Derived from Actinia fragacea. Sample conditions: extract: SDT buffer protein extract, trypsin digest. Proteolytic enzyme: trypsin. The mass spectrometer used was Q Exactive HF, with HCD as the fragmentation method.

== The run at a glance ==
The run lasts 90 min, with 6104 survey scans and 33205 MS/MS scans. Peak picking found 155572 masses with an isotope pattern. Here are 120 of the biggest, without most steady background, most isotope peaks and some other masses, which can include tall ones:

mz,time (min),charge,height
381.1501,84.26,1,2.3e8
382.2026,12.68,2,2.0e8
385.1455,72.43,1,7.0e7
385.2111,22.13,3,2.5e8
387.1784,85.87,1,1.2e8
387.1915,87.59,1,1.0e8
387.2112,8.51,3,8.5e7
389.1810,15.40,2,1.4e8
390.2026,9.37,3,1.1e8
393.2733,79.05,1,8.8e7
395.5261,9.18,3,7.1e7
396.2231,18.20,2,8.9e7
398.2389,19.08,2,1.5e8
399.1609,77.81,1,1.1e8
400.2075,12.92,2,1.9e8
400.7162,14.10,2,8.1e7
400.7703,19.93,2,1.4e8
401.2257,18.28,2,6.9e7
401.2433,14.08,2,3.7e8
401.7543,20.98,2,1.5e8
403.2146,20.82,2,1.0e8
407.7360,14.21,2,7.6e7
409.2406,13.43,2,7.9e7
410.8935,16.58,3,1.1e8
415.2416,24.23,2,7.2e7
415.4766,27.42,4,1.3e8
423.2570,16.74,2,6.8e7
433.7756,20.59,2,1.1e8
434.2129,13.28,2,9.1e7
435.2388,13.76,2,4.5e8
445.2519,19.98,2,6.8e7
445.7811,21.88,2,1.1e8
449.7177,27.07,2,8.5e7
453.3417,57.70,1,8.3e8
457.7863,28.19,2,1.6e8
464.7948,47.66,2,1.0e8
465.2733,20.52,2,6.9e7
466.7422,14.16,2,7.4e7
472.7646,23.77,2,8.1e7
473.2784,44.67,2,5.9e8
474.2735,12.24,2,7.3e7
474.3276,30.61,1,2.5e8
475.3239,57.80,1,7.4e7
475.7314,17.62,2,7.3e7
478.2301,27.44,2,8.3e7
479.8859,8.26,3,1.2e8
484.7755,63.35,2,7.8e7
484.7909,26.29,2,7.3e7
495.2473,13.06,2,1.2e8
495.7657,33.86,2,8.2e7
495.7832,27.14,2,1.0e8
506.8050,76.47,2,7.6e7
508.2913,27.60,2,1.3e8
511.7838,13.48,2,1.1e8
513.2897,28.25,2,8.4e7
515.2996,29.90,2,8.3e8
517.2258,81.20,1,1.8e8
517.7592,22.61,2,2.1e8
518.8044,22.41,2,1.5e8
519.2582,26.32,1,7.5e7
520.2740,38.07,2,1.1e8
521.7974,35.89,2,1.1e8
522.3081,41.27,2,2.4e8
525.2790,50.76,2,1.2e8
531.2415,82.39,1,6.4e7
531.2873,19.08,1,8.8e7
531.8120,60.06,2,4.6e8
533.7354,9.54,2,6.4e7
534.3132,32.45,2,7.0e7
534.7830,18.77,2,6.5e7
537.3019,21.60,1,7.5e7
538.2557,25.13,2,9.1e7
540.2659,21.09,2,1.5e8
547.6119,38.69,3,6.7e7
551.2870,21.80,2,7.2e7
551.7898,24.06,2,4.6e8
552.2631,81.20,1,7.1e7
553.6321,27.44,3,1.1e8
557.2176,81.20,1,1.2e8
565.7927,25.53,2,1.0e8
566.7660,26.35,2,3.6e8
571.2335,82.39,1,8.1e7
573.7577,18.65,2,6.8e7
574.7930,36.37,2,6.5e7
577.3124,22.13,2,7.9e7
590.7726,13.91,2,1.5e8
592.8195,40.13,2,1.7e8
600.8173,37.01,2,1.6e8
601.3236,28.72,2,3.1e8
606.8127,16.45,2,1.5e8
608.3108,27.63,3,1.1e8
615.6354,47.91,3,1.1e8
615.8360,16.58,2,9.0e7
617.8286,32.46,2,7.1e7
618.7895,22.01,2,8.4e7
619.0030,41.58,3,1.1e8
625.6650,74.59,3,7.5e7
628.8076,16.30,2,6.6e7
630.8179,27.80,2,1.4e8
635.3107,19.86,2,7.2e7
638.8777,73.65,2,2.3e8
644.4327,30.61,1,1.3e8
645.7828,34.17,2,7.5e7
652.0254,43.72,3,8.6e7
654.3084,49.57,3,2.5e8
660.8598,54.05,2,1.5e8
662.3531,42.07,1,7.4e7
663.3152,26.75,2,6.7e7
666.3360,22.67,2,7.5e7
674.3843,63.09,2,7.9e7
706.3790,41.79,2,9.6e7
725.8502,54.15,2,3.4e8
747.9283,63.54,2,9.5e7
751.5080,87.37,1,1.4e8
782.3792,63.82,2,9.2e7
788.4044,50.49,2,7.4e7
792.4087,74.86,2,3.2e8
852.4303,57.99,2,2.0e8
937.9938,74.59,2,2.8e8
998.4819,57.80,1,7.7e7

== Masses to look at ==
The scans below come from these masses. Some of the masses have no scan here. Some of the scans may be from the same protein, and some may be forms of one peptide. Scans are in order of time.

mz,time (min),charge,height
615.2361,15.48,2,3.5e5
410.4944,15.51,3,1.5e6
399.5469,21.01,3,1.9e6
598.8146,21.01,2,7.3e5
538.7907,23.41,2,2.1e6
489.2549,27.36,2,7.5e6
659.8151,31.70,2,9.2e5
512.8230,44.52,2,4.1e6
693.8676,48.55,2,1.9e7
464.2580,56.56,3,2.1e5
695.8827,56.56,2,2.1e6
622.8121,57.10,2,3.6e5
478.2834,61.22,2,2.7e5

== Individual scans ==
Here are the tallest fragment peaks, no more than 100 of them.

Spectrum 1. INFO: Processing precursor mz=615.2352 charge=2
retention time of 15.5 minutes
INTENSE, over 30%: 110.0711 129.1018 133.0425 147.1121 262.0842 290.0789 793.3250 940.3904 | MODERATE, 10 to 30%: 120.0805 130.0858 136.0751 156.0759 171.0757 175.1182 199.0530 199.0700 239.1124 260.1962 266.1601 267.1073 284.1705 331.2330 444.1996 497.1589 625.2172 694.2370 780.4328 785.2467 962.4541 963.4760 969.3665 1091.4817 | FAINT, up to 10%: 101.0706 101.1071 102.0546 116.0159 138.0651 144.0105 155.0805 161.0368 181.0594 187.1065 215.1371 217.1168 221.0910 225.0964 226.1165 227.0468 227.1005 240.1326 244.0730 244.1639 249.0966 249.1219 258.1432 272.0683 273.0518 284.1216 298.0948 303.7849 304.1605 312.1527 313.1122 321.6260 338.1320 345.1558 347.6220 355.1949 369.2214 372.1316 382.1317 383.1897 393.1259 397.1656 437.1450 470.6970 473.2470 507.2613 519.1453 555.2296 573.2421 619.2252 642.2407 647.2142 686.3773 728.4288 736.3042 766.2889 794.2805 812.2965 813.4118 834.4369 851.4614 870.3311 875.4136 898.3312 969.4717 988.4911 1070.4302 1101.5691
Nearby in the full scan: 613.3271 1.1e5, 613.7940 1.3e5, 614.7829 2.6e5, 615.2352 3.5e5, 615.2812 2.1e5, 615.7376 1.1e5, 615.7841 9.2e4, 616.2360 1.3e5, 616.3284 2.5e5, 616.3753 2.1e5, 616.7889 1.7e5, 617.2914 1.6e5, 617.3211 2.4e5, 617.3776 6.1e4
Fragment matches: 101.1071 is Imm-K, 102.0546 is Imm-E, 110.0711 is Imm-H, 120.0805 is Imm-F, 129.1018 is y1-H2O+, 130.0858 is y1-NH3+, 133.0425 is a1+, 136.0751 is Imm-Y, 147.1121 is y1+, 221.0910 is int GY, 262.0842 is a2+, 266.1601 is y2-H2O+, 272.0683 is b2-H2O+, 284.1705 is y2+, 290.0789 is b2+, 298.0948 is int C[+57.0215]H, 397.1656 is y6++, 437.1450 is b3+, 444.1996 is y3+, 470.6970 is y7++, 555.2296 is y4-H2O+, 573.2421 is y4+, 736.3042 is y5+, 793.3250 is y6+, 940.3904 is y7+
Leading candidate: C[+57.0215]EFGYEC[+57.0215]HK
Chance of being right: 0.99
Source protein: Neurogenic locus Notch protein-like (LOC116301281, A0A6P8II06, Actinia tenebrosa)

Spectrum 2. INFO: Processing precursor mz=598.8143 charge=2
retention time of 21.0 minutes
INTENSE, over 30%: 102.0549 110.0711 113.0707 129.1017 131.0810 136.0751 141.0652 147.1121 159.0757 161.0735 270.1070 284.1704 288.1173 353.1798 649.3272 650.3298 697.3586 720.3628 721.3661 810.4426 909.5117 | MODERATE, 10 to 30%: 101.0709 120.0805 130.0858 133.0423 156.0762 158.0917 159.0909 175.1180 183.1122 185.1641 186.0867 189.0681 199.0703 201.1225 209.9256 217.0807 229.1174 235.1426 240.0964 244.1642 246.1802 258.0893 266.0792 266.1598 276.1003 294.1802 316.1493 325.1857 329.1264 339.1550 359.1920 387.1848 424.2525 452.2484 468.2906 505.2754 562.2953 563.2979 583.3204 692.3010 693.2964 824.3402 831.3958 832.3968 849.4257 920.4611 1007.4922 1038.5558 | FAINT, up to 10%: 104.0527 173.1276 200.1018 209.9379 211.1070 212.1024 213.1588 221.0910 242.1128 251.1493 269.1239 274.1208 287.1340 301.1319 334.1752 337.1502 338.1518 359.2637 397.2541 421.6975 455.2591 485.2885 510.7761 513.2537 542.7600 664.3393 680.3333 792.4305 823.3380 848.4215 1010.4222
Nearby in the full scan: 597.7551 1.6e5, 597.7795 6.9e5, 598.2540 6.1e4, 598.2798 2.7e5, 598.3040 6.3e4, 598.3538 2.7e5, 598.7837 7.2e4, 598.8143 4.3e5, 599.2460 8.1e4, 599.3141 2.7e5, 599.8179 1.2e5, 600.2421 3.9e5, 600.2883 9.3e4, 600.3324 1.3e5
Fragment matches: 102.0549 is Imm-E, 110.0711 is Imm-H, 129.1017 is y1-H2O+, 130.0858 is y1-NH3+, 131.0810 is a2+, 141.0652 is b2-H2O+, 147.1121 is y1+, 159.0757 is b2+, 266.1598 is y2-H2O+, 270.1070 is b3-H2O+, 284.1704 is y2+, 288.1173 is b3+, 316.1493 is int SEV, 359.1920 is a4+, 387.1848 is b4+, 397.2541 is y3+, 455.2591 is y8++, 468.2906 is y4+, 510.7761 is y9-H2O++, 563.2979 is y10++, 583.3204 is y5+, 680.3333 is y6-NH3+, 697.3586 is y6+, 792.4305 is y7-H2O+, 810.4426 is y7+, 909.5117 is y8+, 1038.5558 is y9+
Leading candidate: ASEVINDALHK
Chance of being right: 0.99
Source protein: Inositol-1-monophosphatase (LOC116296610, A0A6P8I709, Actinia tenebrosa)

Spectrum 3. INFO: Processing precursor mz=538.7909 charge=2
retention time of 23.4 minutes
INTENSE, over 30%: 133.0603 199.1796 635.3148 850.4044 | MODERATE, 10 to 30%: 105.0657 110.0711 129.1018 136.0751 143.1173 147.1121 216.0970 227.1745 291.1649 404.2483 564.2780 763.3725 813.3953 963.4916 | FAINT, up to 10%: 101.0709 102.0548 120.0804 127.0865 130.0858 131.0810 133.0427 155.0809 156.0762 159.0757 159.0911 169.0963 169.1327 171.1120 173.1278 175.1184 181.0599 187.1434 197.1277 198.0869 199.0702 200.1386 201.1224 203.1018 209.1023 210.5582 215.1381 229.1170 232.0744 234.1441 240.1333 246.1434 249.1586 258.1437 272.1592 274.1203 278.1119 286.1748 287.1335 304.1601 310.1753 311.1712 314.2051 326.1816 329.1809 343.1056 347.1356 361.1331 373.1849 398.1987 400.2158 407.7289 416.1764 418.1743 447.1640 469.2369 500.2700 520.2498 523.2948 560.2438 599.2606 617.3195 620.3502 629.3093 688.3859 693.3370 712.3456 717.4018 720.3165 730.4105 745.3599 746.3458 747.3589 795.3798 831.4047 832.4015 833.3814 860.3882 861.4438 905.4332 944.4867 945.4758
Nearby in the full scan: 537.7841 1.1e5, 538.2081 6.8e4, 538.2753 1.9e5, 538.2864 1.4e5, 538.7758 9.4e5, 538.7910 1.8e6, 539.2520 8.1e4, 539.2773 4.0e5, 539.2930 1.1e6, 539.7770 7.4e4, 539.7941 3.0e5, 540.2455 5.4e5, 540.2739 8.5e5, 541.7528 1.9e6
Fragment matches: 101.0709 is Imm-Q, 129.1018 is y1-H2O+, 130.0858 is y1-NH3+, 133.0427 is Imm-C(cam), 143.1173 is int LG-CO, 147.1121 is y1+, 171.1120 is int LG, 173.1278 is int LS-CO, 198.0869 is int SQ-H2O, 199.1796 is a2+, 201.1224 is int LS, 216.0970 is int SQ, 227.1745 is b2+, 232.0744 is int AC[+57.0215], 234.1441 is y2+, 240.1333 is int LGS-H2O, 258.1437 is int LGS, 274.1203 is int C[+57.0215]L, 287.1335 is int SQA, 291.1649 is y3+, 311.1712 is int LSQ-H2O, 314.2051 is b3+, 329.1809 is int LSQ, 373.1849 is y7-H2O++, 400.2158 is int LSQA, 404.2483 is y4+, 418.1743 is int C[+57.0215]LGS, 447.1640 is int SQAC[+57.0215], 564.2780 is y5+, 635.3148 is y6+, 745.3599 is y7-H2O+, 746.3458 is y7-NH3+, 763.3725 is y7+, 832.4015 is y8-H2O+, 833.3814 is y8-NH3+, 850.4044 is y8+, 945.4758 is y9-H2O+, 963.4916 is y9+
Leading candidate: ILSQAC[+57.0215]LGSK
Chance of being right: 0.99
Source protein: Nucleoplasmin-like protein ANO39 isoform X1 (LOC116292269, A0A6P8HKJ5, Actinia tenebrosa)

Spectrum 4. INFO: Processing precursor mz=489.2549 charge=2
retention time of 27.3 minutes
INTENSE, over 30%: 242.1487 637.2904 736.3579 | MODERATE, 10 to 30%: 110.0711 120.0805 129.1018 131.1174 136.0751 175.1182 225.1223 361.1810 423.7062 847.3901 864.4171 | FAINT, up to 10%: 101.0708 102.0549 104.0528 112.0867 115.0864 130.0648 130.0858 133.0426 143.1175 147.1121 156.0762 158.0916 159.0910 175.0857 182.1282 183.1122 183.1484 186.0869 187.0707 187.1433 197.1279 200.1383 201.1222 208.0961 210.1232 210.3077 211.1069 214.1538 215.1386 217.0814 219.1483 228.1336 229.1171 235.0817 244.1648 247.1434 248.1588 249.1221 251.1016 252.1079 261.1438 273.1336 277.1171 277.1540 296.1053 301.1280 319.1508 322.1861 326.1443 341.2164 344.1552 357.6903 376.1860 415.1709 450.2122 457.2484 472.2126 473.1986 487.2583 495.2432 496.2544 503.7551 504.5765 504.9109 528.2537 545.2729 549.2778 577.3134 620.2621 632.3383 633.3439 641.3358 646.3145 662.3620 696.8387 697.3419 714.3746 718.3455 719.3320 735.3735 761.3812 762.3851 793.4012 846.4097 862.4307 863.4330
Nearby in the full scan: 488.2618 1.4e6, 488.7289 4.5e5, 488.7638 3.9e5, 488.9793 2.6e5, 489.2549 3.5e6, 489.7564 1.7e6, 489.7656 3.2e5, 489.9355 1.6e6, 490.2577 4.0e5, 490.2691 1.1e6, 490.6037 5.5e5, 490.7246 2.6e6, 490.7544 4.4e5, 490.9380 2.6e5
Fragment matches: 101.0708 is Imm-Q, 102.0549 is Imm-E, 112.0867 is Imm-R-NH3, 120.0805 is Imm-F, 158.0916 is y1-NH3+, 175.1182 is y1+, 187.0707 is int EG, 200.1383 is int QV-CO, 214.1538 is a2+, 219.1483 is int VF-CO, 225.1223 is b2-NH3+, 228.1336 is int QV, 242.1487 is b2+, 247.1434 is int VF, 249.1221 is int FE-CO, 277.1171 is int FE, 319.1508 is y5++, 341.2164 is b3+, 344.1552 is y3-NH3+, 361.1810 is y3+, 376.1860 is int VFE, 423.7062 is y7-H2O++, 472.2126 is y4-H2O+, 473.1986 is y4-NH3+, 620.2621 is y5-NH3+, 637.2904 is y5+, 718.3455 is y6-H2O+, 719.3320 is y6-NH3+, 736.3579 is y6+, 846.4097 is y7-H2O+, 847.3901 is y7-NH3+, 864.4171 is y7+
Leading candidate: IQVFEGER
Chance of being right: 0.98
Source protein: Heat shock cognate 71 kDa protein (LOC116288647, A0A6P8HFH9, Actinia tenebrosa)

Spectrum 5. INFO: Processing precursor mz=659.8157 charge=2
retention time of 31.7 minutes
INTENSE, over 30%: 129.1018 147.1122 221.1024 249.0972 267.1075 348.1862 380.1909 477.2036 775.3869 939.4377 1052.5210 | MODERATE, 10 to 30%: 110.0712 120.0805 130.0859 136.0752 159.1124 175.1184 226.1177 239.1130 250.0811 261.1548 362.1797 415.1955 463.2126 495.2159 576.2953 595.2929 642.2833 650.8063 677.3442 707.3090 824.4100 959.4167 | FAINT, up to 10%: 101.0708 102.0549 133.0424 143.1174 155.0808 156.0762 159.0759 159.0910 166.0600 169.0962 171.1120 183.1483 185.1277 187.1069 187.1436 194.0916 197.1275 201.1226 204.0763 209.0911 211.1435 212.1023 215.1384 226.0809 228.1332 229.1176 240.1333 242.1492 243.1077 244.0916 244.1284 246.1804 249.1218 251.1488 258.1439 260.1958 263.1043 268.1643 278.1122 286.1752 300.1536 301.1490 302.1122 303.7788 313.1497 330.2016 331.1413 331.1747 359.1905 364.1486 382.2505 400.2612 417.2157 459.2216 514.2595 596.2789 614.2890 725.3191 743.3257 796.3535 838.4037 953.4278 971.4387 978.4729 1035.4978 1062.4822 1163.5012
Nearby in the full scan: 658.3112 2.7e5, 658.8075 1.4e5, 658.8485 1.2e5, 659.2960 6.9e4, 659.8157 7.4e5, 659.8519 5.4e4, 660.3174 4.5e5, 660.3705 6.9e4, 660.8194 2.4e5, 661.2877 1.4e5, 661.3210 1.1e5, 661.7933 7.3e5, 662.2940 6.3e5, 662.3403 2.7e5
Fragment matches: none
Leading candidate: no reliable match

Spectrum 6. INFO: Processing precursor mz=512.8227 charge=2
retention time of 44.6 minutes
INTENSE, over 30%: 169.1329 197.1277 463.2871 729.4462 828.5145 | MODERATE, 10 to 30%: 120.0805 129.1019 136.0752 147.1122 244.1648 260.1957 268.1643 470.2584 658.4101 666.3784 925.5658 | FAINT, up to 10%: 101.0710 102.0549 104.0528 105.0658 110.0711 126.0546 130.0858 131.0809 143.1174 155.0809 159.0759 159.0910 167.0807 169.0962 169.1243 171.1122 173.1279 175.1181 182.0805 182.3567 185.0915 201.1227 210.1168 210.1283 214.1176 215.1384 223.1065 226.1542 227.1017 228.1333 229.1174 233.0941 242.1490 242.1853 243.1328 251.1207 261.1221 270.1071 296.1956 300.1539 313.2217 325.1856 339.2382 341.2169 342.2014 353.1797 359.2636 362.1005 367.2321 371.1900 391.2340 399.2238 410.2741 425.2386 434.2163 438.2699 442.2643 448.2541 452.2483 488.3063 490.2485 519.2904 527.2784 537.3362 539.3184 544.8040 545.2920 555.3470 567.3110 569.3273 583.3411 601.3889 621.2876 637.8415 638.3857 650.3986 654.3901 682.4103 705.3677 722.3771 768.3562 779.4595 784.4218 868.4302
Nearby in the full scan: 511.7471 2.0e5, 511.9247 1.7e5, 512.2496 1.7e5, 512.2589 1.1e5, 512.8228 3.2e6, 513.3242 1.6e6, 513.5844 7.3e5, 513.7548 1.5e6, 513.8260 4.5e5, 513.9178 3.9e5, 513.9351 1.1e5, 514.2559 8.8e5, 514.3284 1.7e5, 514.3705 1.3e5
Fragment matches: 102.0549 is Imm-E, 129.1019 is y1-H2O+, 130.0858 is y1-NH3+, 143.1174 is int VA-CO, 147.1122 is y1+, 169.1329 is a2+, 171.1122 is int VA, 197.1277 is b2+, 201.1227 is int EV-CO, 215.1384 is int IE-CO, 228.1333 is int VAG, 229.1174 is int EV, 242.1490 is int AGI, 242.1853 is y2-H2O+, 243.1328 is int IE, 260.1957 is y2+, 268.1643 is int PVA, 296.1956 is b3+, 300.1539 is int GIE, 325.1856 is int PVAG, 339.2382 is a4+, 341.2169 is int VAGI, 342.2014 is int IEV, 359.2636 is y3+, 367.2321 is b4+, 371.1900 is int AGIE, 399.2238 is int GIEV, 438.2699 is int PVAGI, 463.2871 is y9++, 488.3063 is y4+, 537.3362 is b6+, 567.3110 is int PVAGIE, 601.3889 is y5+, 638.3857 is a7+, 658.4101 is y6+, 666.3784 is b7+, 729.4462 is y7+, 828.5145 is y8+, 925.5658 is y9+
Leading candidate: VPVAGIEVLK
Chance of being right: 0.99
Source protein: Uncharacterized protein LOC116300933 (LOC116300933, A0A6P8IGG1, Actinia tenebrosa)
Looks chimeric with: TGYWAGFPK/2 at m/z 513.76, with 159.0759 is b2+, 244.1648 is y2+, 391.2340 is y3+, 448.2541 is y4+, 519.2904 is y5+, 705.3677 is y6+, 868.4302 is y7+

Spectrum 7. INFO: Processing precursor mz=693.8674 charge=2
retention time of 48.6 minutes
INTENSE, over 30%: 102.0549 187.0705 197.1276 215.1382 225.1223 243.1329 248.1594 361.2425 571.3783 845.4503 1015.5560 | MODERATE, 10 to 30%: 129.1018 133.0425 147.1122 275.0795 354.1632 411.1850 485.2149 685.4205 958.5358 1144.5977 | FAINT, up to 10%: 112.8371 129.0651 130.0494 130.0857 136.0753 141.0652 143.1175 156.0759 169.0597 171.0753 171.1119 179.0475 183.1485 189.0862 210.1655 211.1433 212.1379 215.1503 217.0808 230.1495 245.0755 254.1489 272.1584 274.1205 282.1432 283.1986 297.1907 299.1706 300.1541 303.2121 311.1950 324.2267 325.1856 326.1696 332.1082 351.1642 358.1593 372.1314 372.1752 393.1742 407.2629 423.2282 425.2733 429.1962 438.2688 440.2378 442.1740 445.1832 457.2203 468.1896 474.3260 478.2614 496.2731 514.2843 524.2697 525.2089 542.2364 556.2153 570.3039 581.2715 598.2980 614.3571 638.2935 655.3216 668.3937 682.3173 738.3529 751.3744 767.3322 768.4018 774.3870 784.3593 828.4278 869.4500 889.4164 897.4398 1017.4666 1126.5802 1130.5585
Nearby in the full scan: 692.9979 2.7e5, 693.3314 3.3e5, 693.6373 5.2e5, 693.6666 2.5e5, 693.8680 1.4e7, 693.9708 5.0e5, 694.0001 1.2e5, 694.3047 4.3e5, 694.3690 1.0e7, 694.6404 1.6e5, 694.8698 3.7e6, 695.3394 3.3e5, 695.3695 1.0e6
Fragment matches: 102.0549 is a1+, 129.1018 is y1-H2O+, 130.0857 is y1-NH3+, 147.1122 is y1+, 169.0597 is int EG-H2O, 183.1485 is int PI-CO, 187.0705 is int EG, 211.1433 is int PI, 215.1382 is a2+, 225.1223 is b2-H2O+, 230.1495 is y2-H2O+, 243.1329 is b2+, 248.1594 is y2+, 274.1205 is int VC[+71.0371], 282.1432 is int LEG-H2O, 300.1541 is int LEG, 324.2267 is int PII, 325.1856 is int NPI, 354.1632 is b3-H2O+, 361.2425 is y3+, 372.1752 is b3+, 411.1850 is b4-H2O+, 425.2733 is int PIIT, 429.1962 is b4+, 438.2688 is int NPII, 445.1832 is int GVC[+71.0371]N, 474.3260 is y4+, 485.2149 is int VC[+71.0371]NP, 571.3783 is y5+, 668.3937 is y6-NH3+, 685.4205 is y6+, 958.5358 is y8+, 1015.5560 is y9+, 1126.5802 is y10-H2O+, 1144.5977 is y10+
Leading candidate: ELEGVC[+71.0371]NPIITK
Chance of being right: 0.75
Source protein: Heat shock cognate 71 kDa protein (LOC116288647, A0A6P8HFH9, Actinia tenebrosa), if the peptide is right

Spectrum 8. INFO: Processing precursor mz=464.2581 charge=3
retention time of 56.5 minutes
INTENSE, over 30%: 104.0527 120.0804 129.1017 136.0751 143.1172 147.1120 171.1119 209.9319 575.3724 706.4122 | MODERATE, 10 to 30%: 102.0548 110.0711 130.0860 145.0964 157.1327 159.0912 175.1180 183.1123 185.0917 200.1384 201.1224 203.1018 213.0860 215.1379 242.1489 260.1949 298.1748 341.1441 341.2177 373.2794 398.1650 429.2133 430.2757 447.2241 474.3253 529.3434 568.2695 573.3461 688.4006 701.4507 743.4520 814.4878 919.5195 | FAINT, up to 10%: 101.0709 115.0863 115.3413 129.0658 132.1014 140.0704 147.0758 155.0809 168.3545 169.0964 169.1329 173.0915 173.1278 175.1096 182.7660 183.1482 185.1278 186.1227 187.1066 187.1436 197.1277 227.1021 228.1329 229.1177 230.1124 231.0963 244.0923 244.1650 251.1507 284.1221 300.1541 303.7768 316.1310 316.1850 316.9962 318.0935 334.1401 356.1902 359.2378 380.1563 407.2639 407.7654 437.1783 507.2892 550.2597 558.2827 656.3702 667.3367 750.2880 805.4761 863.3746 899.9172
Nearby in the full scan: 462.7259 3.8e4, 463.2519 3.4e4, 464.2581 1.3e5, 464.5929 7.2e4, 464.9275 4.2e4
Fragment matches: 102.0548 is Imm-E, 104.0527 is Imm-M, 129.1017 is y1-H2O+, 130.0860 is y1-NH3+, 143.1172 is a2+, 147.1120 is y1+, 171.1119 is b2+, 187.1436 is y3++, 230.1124 is int TAG, 260.1949 is y2+, 298.1748 is int TTL-H2O, 300.1541 is b3+, 316.1310 is int MTT-H2O, 316.1850 is int TTL, 334.1401 is int MTT, 373.2794 is y3+, 447.2241 is int MTTL, 474.3253 is y4+, 568.2695 is b7-H2O+, 575.3724 is y5+, 667.3367 is b8-H2O+, 688.4006 is y6-H2O+, 706.4122 is y6+, 805.4761 is y7+, 919.5195 is y9+
Leading candidate: GLETAGGVMTTLIK
Chance of being right: 0.99
Source protein: Heat shock cognate 71 kDa protein (LOC116288647, A0A6P8HFH9, Actinia tenebrosa)

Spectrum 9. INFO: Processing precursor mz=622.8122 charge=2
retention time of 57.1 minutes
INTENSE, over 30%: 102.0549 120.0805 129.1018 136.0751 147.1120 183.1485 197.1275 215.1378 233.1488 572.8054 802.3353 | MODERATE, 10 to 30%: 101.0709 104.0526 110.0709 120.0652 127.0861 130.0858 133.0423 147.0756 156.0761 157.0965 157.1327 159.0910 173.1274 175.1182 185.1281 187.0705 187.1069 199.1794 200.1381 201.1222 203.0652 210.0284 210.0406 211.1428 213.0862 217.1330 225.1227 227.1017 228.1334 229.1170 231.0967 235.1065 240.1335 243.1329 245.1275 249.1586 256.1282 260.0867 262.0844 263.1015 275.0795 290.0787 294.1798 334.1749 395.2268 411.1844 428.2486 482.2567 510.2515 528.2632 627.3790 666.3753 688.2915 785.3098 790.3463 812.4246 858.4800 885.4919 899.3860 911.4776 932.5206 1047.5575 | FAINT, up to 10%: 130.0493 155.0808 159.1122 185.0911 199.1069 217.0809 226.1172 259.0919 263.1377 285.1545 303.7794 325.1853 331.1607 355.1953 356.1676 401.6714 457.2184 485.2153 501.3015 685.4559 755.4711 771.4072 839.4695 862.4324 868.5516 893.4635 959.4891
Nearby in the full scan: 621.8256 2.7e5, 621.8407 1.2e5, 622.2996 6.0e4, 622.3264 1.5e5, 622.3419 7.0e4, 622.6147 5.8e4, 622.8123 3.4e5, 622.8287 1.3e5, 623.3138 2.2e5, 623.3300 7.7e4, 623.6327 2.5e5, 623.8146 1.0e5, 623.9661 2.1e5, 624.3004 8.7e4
Fragment matches: 102.0549 is a1+, 120.0652 is y1+, 133.0423 is Imm-C(cam), 215.1378 is a2+, 225.1227 is b2-H2O+, 233.1488 is y2+, 243.1329 is b2+, 411.1844 is b4-H2O+, 510.2515 is b5-H2O+, 528.2632 is b5+, 688.2915 is b6+, 785.3098 is b7-NH3+, 802.3353 is b7+, 899.3860 is b8+
Leading candidate: ELEGVC[+57.0215]NPIIT
Chance of being right: 0.99
Source protein: Heat shock cognate 71 kDa protein (LOC116288647, A0A6P8HFH9, Actinia tenebrosa)

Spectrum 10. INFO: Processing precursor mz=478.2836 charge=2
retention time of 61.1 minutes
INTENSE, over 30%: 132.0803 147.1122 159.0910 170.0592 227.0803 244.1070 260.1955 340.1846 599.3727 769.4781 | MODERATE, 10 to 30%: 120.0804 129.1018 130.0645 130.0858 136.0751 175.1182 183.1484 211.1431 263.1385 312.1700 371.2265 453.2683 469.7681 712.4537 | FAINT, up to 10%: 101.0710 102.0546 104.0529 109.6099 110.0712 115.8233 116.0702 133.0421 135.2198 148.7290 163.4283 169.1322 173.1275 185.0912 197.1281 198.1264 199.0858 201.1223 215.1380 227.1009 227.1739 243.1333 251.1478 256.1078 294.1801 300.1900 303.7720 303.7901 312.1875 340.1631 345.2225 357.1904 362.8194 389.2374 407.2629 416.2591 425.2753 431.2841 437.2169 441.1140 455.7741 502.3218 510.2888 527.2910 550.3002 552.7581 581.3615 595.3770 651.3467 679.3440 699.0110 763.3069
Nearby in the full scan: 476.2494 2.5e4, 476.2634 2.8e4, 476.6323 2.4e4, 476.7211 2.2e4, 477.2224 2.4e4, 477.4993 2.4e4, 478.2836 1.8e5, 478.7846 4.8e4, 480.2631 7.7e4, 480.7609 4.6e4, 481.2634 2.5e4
Fragment matches: 102.0546 is Imm-E, 129.1018 is y1-H2O+, 130.0858 is y1-NH3+, 147.1122 is y1+, 159.0910 is Imm-W, 183.1484 is int LP-CO, 211.1431 is int LP, 215.1380 is int LE-CO, 243.1333 is int LE, 244.1070 is b2+, 260.1955 is y2+, 300.1900 is y5++, 340.1846 is int PLE, 357.1904 is b3+, 371.2265 is y3-H2O+, 389.2374 is y3+, 453.2683 is int LPLE, 469.7681 is p-NH3++, 502.3218 is y4+, 581.3615 is y5-H2O+, 599.3727 is y5+, 712.4537 is y6+, 769.4781 is y7+
Leading candidate: WGLPLELK
Chance of being right: 0.99
Source protein: Uncharacterized protein LOC116295398 (LOC116295398, A0A6P8HRP6, Actinia tenebrosa)

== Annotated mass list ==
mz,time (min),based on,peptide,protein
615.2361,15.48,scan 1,C[+57.0215]EFGYEC[+57.0215]HK,Neurogenic locus Notch protein-like (A0A6P8II06)
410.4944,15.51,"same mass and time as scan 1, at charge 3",C[+57.0215]EFGYEC[+57.0215]HK,Neurogenic locus Notch protein-like (A0A6P8II06)
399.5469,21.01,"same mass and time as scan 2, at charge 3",ASEVINDALHK,Inositol-1-monophosphatase (A0A6P8I709)
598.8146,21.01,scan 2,ASEVINDALHK,Inositol-1-monophosphatase (A0A6P8I709)
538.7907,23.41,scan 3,ILSQAC[+57.0215]LGSK,Nucleoplasmin-like protein ANO39 isoform X1 (A0A6P8HKJ5)
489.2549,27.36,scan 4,IQVFEGER,Heat shock cognate 71 kDa protein (A0A6P8HFH9)
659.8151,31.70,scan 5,not assigned,-
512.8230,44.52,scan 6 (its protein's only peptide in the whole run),VPVAGIEVLK,Uncharacterized protein LOC116300933 (A0A6P8IGG1) (rests on one peptide)
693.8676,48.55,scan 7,ELEGVC[+71.0371]NPIITK (uncertain),"Heat shock cognate 71 kDa protein (A0A6P8HFH9), if the peptide is right"
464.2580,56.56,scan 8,GLETAGGVMTTLIK,Heat shock cognate 71 kDa protein (A0A6P8HFH9)
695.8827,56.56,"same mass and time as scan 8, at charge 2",GLETAGGVMTTLIK,Heat shock cognate 71 kDa protein (A0A6P8HFH9)
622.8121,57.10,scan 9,ELEGVC[+57.0215]NPIIT,Heat shock cognate 71 kDa protein (A0A6P8HFH9)
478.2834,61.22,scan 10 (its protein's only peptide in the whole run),WGLPLELK,Uncharacterized protein LOC116295398 (A0A6P8HRP6) (rests on one peptide)

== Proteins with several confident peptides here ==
- Scans 4, 8 and 9: 3 peptides of Heat shock cognate 71 kDa protein (LOC116288647, A0A6P8HFH9, Actinia tenebrosa). These scans cover residues 402-415, 440-447 and 598-608 of its 647 residues. Scan 7 may belong here too.